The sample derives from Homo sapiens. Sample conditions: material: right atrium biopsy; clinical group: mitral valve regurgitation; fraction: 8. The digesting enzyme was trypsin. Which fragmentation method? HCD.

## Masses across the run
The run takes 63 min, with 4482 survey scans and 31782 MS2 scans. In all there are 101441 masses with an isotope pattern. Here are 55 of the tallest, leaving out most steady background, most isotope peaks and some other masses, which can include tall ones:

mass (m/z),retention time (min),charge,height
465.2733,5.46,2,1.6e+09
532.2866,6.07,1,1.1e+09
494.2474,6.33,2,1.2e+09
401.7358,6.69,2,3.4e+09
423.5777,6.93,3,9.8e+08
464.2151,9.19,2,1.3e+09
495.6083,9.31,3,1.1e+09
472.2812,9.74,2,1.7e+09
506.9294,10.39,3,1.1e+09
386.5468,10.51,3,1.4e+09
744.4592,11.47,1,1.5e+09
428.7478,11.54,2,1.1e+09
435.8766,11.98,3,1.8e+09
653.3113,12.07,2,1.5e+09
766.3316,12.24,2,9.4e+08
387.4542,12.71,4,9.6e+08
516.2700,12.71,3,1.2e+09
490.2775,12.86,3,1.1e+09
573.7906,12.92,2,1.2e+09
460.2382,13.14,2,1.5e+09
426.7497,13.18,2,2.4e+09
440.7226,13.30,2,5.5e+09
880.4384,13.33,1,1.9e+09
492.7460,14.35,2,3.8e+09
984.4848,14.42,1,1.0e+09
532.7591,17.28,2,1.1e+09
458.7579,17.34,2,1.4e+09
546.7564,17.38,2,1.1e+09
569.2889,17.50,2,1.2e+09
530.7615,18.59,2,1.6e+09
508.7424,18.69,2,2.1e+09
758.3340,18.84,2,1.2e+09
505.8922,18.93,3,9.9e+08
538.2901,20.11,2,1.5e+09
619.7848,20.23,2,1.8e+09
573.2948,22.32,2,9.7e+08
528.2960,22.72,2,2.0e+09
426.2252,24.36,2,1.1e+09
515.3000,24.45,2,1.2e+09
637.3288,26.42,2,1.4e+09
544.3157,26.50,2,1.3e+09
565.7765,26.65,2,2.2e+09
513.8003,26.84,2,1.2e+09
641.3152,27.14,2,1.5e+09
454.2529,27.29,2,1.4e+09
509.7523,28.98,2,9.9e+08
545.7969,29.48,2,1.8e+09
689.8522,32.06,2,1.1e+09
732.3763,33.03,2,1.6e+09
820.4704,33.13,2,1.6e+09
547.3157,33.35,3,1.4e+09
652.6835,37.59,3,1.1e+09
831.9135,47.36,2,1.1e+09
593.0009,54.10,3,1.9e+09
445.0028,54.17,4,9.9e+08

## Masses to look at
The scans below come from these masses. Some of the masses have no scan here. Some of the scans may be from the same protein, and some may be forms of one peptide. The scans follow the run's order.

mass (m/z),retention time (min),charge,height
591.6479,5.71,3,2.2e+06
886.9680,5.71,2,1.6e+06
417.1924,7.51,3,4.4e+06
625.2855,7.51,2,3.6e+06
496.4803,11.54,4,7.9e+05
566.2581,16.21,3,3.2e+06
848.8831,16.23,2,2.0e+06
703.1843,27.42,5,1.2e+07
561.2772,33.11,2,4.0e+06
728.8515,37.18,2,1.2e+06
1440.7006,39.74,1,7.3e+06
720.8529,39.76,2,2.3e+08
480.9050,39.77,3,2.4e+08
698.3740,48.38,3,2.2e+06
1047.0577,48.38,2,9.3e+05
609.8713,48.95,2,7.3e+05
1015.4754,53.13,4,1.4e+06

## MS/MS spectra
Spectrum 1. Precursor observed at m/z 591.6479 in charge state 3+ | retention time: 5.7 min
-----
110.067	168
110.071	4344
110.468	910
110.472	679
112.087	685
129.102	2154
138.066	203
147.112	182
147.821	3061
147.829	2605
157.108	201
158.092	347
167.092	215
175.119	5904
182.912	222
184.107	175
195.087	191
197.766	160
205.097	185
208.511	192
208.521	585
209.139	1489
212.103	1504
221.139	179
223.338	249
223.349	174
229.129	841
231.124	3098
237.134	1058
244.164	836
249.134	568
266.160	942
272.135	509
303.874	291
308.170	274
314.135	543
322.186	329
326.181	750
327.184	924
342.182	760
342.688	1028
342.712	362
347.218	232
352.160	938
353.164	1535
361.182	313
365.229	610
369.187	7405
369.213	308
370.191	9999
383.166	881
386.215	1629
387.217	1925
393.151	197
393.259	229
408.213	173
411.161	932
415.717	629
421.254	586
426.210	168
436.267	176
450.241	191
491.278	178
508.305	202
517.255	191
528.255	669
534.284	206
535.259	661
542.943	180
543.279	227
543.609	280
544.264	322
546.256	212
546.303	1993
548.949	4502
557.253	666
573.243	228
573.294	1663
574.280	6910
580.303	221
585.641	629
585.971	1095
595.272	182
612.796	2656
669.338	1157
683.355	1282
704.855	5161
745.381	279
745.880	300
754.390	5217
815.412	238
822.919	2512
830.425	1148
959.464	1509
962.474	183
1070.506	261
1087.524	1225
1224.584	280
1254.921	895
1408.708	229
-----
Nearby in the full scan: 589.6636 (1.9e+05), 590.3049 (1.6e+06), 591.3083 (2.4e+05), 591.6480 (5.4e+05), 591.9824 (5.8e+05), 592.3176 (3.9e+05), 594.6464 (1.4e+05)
Best hit: KHVALHQEFHGKGER
Conf.: 99%
Close rivals: n/a
Source protein: Protein FMC1 homolog (FMC1, Q96HJ9)
Labelled peaks:
110.071: imm(H)
112.087: imm(R-NH3)
157.108: y1-H2O
158.092: y1-NH3
175.119: y1
249.134: b2-NH3
266.160: b2
308.170: internal-HVA
322.186: internal-ALH
342.182: y6++
347.218: b3-H2O
361.182: y3
365.229: b3
415.717: y7++
421.254: internal-HVAL
436.267: b4
450.241: internal-ALHQ
535.259: y9-H2O++
544.264: y9++
546.303: y5
548.949: y14+++
585.641: precursor-H2O+++
585.971: precursor-NH3+++
612.796: y10++
669.338: y11++
683.355: y6
704.855: y12++
745.381: y13-H2O++
745.880: y13-NH3++
754.390: y13++
822.919: y14++
830.425: y7
959.464: y8
1070.506: y9-NH3
1087.524: y9
1224.584: y10
1408.708: y12

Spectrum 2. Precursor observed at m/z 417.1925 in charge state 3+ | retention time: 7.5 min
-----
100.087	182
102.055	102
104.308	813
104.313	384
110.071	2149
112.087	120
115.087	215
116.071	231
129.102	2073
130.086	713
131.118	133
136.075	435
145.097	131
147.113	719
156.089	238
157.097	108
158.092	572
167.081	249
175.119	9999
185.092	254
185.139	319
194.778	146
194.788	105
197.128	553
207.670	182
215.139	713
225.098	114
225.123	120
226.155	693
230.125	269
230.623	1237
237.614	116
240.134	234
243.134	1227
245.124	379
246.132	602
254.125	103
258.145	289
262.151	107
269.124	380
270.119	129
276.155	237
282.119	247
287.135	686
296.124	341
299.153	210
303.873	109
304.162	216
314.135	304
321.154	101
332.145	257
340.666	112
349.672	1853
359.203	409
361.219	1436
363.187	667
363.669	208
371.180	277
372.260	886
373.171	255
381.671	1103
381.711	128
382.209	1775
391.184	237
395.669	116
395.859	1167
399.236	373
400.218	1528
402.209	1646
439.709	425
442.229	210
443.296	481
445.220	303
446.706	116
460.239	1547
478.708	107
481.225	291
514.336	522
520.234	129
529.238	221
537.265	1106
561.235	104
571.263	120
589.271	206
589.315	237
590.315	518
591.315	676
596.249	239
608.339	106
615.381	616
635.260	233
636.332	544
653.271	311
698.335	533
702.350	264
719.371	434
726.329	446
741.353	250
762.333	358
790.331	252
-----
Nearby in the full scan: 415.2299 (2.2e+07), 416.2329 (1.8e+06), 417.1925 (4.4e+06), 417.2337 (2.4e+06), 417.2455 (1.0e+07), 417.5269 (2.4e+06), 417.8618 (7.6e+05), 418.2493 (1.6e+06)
Best hit: (pyro)-QLM(ox)HSGHPSEK
Conf.: 99%
Close rivals: n/a
Source protein: Spectrin beta chain, non-erythrocytic 1 (SPTBN1, Q01082)
Labelled peaks:
102.055: imm(E)
110.071: imm(H)
129.102: y1-H2O
130.086: y1-NH3
147.113: y1
197.128: a2
225.123: b2
230.623: y4++
258.145: y2-H2O
276.155: y2
299.153: y5++
363.187: y3
371.180: y7++
395.669: b7++
395.859: precursor-CH4SO+++
439.709: y8++
442.229: y4-H2O
445.220: b4-CH4SO
460.239: y4
478.708: b9-H2O++
589.271: b6-CH4SO
596.249: b5
635.260: b6-H2O
653.271: b6
726.329: b7-CH4SO
741.353: y7
762.333: a7
790.331: b7

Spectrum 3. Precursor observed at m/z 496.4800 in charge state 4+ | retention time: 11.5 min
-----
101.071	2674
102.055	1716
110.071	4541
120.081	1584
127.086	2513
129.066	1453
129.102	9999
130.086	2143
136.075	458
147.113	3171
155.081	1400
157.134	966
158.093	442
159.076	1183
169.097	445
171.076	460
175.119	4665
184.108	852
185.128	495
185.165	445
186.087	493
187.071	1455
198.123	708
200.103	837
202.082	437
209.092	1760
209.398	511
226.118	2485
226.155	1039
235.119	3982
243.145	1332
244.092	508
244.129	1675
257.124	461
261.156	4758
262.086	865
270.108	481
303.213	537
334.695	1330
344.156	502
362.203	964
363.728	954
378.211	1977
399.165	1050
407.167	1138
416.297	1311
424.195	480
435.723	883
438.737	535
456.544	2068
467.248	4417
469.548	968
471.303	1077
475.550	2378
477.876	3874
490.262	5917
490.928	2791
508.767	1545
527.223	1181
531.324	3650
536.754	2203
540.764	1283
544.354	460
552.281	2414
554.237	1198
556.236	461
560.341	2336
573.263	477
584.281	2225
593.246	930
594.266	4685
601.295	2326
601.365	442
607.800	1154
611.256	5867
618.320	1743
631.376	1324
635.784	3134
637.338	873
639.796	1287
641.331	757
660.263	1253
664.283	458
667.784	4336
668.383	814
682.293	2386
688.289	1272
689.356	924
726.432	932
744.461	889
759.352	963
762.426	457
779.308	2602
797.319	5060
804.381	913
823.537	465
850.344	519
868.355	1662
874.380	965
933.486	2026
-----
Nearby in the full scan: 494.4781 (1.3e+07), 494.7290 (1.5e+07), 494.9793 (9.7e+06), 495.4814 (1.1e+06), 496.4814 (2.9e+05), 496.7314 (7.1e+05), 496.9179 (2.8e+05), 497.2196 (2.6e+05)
Best hit: NKSNEDQSM(ox)GNW(diox)QIKR
Conf.: 40%
Close rivals: none of these 60%
Source protein: Prelamin-A/C (LMNA, P02545), if the peptide is right
Labelled peaks:
101.071: imm(Q)
102.055: imm(E)
158.093: y1-NH3
175.119: y1
226.118: b2-NH3
243.145: b2
303.213: y2
416.297: y3
438.737: y6++
467.248: y7++
508.767: y8-CH4SO++
540.764: y8++
544.354: y4
552.281: y9-CH4SO++
556.236: b5-NH3
573.263: b5
584.281: y9++
639.796: y10-NH3++
688.289: b6
762.426: y5
933.486: y7

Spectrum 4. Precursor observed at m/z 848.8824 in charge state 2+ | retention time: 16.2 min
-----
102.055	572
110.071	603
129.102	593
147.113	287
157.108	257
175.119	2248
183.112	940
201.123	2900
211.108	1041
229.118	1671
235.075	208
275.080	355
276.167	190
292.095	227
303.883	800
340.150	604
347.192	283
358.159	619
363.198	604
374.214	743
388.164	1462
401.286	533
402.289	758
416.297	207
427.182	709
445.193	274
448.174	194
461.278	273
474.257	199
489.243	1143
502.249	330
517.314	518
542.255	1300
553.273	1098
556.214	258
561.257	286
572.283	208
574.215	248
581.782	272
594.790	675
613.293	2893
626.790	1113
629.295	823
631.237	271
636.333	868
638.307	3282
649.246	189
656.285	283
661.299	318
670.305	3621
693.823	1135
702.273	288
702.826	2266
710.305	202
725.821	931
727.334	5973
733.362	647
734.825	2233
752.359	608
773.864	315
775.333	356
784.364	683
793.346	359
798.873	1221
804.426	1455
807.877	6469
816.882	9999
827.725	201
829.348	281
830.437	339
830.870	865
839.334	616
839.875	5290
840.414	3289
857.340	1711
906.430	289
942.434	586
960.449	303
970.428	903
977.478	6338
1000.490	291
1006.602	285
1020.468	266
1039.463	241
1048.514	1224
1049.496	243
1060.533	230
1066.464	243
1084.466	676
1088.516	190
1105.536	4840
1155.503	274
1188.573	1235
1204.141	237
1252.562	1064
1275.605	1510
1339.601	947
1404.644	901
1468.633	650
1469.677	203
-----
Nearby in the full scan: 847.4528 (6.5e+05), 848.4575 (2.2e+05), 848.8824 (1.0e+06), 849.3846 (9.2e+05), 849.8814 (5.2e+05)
Best hit: no reliable match

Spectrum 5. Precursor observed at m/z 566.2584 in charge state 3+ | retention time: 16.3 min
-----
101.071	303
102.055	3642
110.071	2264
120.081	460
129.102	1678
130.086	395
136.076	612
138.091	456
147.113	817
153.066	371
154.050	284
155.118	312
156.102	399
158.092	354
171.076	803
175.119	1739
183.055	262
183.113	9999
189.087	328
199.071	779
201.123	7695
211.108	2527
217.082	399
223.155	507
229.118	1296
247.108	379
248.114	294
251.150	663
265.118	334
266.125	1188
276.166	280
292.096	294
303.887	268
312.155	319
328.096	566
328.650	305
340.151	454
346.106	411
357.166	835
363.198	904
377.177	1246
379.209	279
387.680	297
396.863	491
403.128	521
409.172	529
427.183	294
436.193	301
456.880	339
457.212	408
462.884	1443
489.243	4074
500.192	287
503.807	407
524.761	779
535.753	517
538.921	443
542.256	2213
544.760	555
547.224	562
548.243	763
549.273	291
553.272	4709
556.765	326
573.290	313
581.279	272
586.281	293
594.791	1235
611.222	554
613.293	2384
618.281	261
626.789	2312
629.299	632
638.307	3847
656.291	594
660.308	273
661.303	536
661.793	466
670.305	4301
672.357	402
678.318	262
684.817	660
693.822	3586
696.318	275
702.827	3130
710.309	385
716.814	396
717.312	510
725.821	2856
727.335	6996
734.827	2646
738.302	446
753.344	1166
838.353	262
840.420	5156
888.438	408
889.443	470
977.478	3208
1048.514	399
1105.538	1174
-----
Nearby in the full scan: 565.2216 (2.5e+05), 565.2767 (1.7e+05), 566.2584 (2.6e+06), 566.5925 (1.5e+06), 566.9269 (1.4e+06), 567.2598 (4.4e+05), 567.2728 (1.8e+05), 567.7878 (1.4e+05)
Best hit: not identified

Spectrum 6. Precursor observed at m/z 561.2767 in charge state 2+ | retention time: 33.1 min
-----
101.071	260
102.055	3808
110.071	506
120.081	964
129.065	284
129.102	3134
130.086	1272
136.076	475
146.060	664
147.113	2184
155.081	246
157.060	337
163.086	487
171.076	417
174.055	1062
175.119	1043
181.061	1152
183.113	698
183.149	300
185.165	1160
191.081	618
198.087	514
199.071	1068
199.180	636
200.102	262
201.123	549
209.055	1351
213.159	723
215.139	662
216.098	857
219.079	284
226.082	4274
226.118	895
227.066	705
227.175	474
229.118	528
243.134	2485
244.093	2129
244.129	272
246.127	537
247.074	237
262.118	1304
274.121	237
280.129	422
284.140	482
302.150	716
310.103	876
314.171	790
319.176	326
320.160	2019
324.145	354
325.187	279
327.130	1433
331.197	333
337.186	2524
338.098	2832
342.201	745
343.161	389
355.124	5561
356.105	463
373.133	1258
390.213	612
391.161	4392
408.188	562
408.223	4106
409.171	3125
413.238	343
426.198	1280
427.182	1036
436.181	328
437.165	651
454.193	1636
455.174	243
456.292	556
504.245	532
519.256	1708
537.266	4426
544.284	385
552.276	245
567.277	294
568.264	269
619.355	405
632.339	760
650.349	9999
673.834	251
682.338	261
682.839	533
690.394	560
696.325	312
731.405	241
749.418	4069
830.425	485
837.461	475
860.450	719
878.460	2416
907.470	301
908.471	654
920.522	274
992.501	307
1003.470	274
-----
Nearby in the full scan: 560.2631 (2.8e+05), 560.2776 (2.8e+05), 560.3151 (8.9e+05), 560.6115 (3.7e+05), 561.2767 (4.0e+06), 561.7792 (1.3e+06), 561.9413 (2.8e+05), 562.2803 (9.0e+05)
Best hit: ENEVLEAW(kyn)K
Conf.: 90%
Close rivals: n/a
Source protein: Spectrin beta chain, non-erythrocytic 1 (SPTBN1, Q01082)
Labelled peaks:
102.055: a1
129.102: y1-H2O
130.086: y1-NH3
147.113: y1
185.165: internal-VL-CO
201.123: internal-EV-CO
213.159: internal-VL
215.139: internal-LE-CO
216.098: a2
226.082: b2-H2O
227.066: b2-NH3
229.118: internal-EV
243.134: internal-LE
244.093: b2
262.118: internal-AW(kyn)
314.171: internal-LEA
319.176: y2-H2O
320.160: y2-NH3
337.186: y2
342.201: internal-EVL
343.161: internal-NEV
355.124: b3-H2O
356.105: b3-NH3
373.133: b3
390.213: y3-H2O
391.161: internal-EAW(kyn)
408.223: y3
413.238: internal-VLEA
454.193: b4-H2O
455.174: b4-NH3
504.245: internal-LEAW(kyn)
519.256: y4-H2O
537.266: y4
552.276: precursor-H2O++
567.277: b5-H2O
568.264: b5-NH3
632.339: y5-H2O
650.349: y5
696.325: b6-H2O
731.405: y6-H2O
749.418: y6
860.450: y7-H2O
878.460: y7
992.501: y8

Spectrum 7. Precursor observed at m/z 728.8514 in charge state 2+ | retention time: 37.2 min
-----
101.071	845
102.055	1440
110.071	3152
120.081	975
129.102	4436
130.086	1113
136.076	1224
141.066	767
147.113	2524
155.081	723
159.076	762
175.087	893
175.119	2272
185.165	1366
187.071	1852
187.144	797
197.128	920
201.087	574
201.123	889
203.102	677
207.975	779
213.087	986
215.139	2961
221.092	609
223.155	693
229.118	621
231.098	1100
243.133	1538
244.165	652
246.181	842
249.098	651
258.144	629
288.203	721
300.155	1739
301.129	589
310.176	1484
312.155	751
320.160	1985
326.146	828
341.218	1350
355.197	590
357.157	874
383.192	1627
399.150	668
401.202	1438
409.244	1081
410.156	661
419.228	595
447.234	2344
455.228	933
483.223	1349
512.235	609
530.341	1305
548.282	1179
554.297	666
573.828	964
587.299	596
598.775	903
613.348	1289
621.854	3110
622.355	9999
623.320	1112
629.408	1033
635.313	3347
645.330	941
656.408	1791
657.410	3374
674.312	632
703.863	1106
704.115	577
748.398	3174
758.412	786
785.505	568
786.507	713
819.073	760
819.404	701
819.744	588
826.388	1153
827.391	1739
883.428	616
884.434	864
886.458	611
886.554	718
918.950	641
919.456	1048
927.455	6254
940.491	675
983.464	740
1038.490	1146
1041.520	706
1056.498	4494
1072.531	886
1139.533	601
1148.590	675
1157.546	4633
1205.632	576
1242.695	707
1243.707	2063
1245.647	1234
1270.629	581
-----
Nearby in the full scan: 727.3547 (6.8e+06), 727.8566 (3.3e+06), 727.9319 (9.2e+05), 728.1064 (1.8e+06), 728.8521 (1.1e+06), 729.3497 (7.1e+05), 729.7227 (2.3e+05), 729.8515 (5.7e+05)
Best hit: none found

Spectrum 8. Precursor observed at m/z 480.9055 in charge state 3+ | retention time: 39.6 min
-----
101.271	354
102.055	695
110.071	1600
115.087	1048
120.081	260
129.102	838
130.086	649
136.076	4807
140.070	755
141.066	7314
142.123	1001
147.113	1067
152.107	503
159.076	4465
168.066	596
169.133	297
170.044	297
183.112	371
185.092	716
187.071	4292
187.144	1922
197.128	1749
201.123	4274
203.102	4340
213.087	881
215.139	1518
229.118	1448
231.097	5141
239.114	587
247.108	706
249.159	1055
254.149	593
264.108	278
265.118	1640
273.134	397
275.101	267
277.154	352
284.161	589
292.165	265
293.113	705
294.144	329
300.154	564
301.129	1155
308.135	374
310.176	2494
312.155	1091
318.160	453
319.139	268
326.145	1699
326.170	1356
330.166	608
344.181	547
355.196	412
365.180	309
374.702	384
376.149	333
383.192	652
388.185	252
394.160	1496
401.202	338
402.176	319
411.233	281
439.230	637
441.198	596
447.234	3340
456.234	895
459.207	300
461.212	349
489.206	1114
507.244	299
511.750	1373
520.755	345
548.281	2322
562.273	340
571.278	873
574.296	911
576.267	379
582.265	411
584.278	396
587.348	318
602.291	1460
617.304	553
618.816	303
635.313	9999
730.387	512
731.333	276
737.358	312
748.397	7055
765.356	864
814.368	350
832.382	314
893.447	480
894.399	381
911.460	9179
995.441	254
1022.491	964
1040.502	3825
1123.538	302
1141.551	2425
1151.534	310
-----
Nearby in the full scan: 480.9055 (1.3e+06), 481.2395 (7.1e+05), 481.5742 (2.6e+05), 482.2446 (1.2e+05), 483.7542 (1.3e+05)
Best hit: ADLTEYLSTHYK
Conf.: 99%
Close rivals: n/a
Source protein: Cytochrome b-c1 complex subunit 1, mitochondrial (UQCRC1, P31930)
Labelled peaks:
102.055: imm(E)
110.071: imm(H)
129.102: y1-H2O
130.086: y1-NH3
136.076: imm(Y)
147.113: y1
159.076: a2
183.112: internal-LS-H2O
187.071: b2
187.144: internal-LT-CO
197.128: internal-LT-H2O
201.123: internal-LS
203.102: internal-TE-CO
213.087: internal-TE-H2O
215.139: internal-LT
229.118: internal-DL
231.097: internal-TE
239.114: internal-TH
249.159: internal-YL-CO
265.118: internal-EY-CO
273.134: internal-HY-CO
275.101: internal-EY-H2O
277.154: internal-YL
292.165: y2-H2O
293.113: internal-EY
300.154: b3
301.129: internal-HY
308.135: internal-STH-H2O
310.176: y2
312.155: internal-DLT-H2O
318.160: y5++
326.145: internal-STH
326.170: internal-LTE-H2O
330.166: internal-DLT
344.181: internal-LTE
374.702: y6++
376.149: internal-TEY-H2O
383.192: b4-H2O
394.160: internal-TEY
401.202: b4
402.176: internal-THY
439.230: internal-LSTH
447.234: y3
456.234: y7++
459.207: internal-DLTE
489.206: internal-STHY
507.244: internal-LTEY
511.750: y8-H2O++
520.755: y8++
548.281: y4
562.273: y9-H2O++
571.278: y9++
617.304: y5-H2O
618.816: y10-H2O++
635.313: y5
730.387: y6-H2O
748.397: y6
893.447: y7-H2O
911.460: y7
1022.491: y8-H2O
1040.502: y8
1123.538: y9-H2O
1141.551: y9

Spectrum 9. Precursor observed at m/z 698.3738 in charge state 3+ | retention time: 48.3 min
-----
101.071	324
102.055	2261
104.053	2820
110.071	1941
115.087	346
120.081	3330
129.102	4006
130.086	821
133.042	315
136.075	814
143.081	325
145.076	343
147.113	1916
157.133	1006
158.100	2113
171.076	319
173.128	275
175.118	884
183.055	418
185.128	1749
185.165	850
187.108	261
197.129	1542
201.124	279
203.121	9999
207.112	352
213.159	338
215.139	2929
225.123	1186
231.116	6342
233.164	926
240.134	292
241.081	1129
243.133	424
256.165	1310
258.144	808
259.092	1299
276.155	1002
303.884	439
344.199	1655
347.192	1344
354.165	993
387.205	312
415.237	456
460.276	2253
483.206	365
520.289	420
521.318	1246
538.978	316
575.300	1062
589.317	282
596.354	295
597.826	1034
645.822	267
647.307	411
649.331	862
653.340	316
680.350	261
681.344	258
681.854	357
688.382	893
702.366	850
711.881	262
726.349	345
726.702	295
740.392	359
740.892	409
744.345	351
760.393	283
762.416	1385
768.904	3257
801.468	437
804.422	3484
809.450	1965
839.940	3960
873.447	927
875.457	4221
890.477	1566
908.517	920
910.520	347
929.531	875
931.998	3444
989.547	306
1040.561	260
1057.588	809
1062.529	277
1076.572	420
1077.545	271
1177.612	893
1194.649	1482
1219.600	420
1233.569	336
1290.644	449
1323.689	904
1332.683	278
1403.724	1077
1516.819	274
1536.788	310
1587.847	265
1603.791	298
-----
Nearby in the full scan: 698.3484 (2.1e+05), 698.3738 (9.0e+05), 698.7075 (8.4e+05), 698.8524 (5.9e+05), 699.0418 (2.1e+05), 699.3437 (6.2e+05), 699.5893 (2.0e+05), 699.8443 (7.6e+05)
Best hit: MVLAAAGGVEHQQLLDLAQ(deam)K
Conf.: 99%
Close rivals: n/a
Source protein: Cytochrome b-c1 complex subunit 1, mitochondrial (UQCRC1, P31930)
Labelled peaks:
101.071: imm(Q)
102.055: imm(E)
104.053: imm(M)
110.071: imm(H)
115.087: internal-AA-CO
129.102: y1-H2O
130.086: y1-NH3
143.081: internal-AA
147.113: y1
157.133: internal-LA-CO
185.128: internal-LA
185.165: internal-VL-CO
203.121: a2
213.159: internal-VL
231.116: b2
256.165: internal-LAA
258.144: y2-H2O
276.155: y2
344.199: b3
347.192: y3
415.237: b4
460.276: y4
520.289: y9-H2O++
575.300: y5
589.317: y10-NH3++
597.826: y10++
653.340: b8-H2O
688.382: y6
711.881: y12++
740.392: y13++
740.892: y13++ M+1
760.393: y14-NH3++
768.904: y14++
801.468: y7
804.422: y15++
839.940: y16++
875.457: y17++
929.531: y8
931.998: y18++
1040.561: y9-NH3
1057.588: y9
1177.612: y10-NH3
1194.649: y10
1323.689: y11
1536.788: y14

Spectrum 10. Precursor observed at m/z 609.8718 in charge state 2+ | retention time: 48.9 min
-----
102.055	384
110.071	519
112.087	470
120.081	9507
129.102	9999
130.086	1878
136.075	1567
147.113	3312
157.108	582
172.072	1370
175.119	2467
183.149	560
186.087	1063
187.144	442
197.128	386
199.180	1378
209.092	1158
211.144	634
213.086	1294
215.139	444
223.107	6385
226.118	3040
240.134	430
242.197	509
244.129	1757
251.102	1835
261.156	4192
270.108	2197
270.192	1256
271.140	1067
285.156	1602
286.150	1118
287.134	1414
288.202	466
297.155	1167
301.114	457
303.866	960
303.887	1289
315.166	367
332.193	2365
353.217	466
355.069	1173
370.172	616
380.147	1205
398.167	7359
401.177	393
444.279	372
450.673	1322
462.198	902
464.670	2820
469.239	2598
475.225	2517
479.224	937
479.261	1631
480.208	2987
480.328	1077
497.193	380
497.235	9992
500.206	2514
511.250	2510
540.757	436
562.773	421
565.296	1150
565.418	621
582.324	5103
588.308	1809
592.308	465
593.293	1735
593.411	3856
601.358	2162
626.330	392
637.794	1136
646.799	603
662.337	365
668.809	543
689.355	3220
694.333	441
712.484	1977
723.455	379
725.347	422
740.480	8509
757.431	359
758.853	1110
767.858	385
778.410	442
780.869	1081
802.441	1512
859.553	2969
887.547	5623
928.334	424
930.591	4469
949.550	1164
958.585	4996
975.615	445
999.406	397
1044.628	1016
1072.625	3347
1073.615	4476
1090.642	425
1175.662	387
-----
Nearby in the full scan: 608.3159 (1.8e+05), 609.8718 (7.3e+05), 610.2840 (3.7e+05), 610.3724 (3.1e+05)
Best hit: RIPILFFANK
Conf.: 99%
Close rivals: n/a
Source protein: ADP-ribosylation factor-like protein 6 (ARL6, Q9H0F7)
Labelled peaks:
112.087: imm(R-NH3)
120.081: imm(F)
129.102: y1-H2O
130.086: y1-NH3
147.113: y1
242.197: a2
244.129: y2-NH3
261.156: y2
270.192: b2
288.202: b5-H2O++
315.166: y3-NH3
332.193: y3
444.279: b7++
479.261: y4
480.328: b4
565.418: a5
593.411: b5
601.358: precursor-NH3++
626.330: y5
712.484: a6
723.455: b6-NH3
740.480: b6
859.553: a7
887.547: b7
930.591: a8
949.550: y8
958.585: b8
1044.628: a9
1072.625: b9

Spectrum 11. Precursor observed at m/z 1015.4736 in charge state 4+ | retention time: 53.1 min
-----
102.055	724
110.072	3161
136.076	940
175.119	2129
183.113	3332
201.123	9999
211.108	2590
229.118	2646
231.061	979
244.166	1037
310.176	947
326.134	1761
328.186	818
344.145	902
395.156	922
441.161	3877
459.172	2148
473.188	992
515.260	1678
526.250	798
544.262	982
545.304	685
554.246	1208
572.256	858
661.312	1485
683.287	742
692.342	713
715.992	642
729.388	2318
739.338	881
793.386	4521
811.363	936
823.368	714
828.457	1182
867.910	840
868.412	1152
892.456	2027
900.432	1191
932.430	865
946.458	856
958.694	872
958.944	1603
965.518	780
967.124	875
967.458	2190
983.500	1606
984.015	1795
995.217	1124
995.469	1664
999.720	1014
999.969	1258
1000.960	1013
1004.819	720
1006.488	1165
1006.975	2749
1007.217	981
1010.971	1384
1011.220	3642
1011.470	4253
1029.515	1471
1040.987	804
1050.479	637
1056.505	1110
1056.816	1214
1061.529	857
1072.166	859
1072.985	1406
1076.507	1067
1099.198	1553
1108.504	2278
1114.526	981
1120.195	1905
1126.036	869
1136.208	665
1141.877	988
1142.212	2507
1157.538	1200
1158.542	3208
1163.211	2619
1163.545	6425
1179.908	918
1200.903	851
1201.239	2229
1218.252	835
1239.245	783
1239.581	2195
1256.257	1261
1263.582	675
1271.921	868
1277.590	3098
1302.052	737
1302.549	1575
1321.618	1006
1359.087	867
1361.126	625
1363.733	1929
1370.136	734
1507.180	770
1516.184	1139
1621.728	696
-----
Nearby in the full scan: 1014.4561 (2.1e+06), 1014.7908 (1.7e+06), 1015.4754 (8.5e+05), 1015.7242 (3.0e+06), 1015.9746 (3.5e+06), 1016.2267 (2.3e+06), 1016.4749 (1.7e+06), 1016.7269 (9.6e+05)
Best hit: EVDDLEQW(diox)IAEREVVAGSHELGQDYEHVTM(ox)LQER
Conf.: 80%
Close rivals: none of these 20%
Source protein: Spectrin beta chain, non-erythrocytic 1 (SPTBN1, Q01082), if the peptide is right
Labelled peaks:
102.055: a1
110.072: imm(H)
136.076: imm(Y)
175.119: y1
201.123: a2
211.108: b2-H2O
229.118: b2
231.061: internal-DD
310.176: internal-EVV-H2O
326.134: b3-H2O
328.186: internal-EVV
344.145: b3
441.161: b4-H2O
459.172: b4
473.188: internal-DDLE
515.260: y8++
544.262: a5
545.304: y4
554.246: b5-H2O
572.256: b5
661.312: y10++
683.287: b6-H2O
692.342: y5
729.388: y6-CH4SO
739.338: y19+++
793.386: y6
811.363: y13++
823.368: b13++
828.457: y7-CH4SO
867.910: y14++
868.412: y14++ M+1
892.456: y7
900.432: y23+++
932.430: y15++
965.518: y8-CH4SO
967.124: y25+++
967.458: y25+++ M+1
1000.960: y16++
1004.819: y26+++
1010.971: precursor-H2O++++
1011.220: precursor-NH3++++
1011.470: precursor-NH3++++ M+1
1029.515: y8
1040.987: y18-CH4SO++
1072.985: y18++
1076.507: y19-CH4SO++
1108.504: y19++
1120.195: y28+++
1163.211: y29+++
1163.545: y29+++ M+1
1200.903: y30+++
1201.239: y30+++ M+1
1239.245: y31+++
1239.581: b22-NH3++
1263.582: y22-NH3++
1277.590: y32+++
1321.618: y10
1361.126: b24-NH3++
1507.180: b26-NH3++
1621.728: y13

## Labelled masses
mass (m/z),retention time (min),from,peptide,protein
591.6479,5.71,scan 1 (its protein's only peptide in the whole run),KHVALHQEFHGKGER,FMC1 (rests on one peptide)
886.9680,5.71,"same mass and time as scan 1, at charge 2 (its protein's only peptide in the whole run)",KHVALHQEFHGKGER,FMC1 (rests on one peptide)
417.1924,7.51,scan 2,(pyro)-QLM(ox)HSGHPSEK,SPTBN1
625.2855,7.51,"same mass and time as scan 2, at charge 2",(pyro)-QLM(ox)HSGHPSEK,SPTBN1
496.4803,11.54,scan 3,NKSNEDQSM(ox)GNW(diox)QIKR (only a guess),"LMNA, if the peptide is right"
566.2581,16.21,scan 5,not assigned,-
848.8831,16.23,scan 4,not assigned,-
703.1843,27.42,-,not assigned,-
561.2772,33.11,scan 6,ENEVLEAW(kyn)K,SPTBN1
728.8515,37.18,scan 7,not assigned,-
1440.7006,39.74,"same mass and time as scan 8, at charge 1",ADLTEYLSTHYK,UQCRC1
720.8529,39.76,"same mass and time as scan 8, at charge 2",ADLTEYLSTHYK,UQCRC1
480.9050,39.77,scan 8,ADLTEYLSTHYK,UQCRC1
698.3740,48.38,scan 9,MVLAAAGGVEHQQLLDLAQ(deam)K,UQCRC1
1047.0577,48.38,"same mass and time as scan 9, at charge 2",MVLAAAGGVEHQQLLDLAQ(deam)K,UQCRC1
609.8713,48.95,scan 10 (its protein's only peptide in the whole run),RIPILFFANK,ARL6 (rests on one peptide)
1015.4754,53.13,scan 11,EVDDLEQW(diox)IAEREVVAGSHELGQDYEHVTM(ox)LQER (uncertain),"SPTBN1, if the peptide is right"

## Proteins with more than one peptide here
- Scans 2 and 6: 2 peptides of Spectrin beta chain, non-erythrocytic 1 (SPTBN1, Q01082). These scans cover residues 914-924 and 1886-1894 of its 2364 residues. Scan 11 may belong here too.
- Scans 8 and 9: 2 peptides of Cytochrome b-c1 complex subunit 1, mitochondrial (UQCRC1, P31930). These scans cover residues 214-225 and 229-248 of its 480 residues.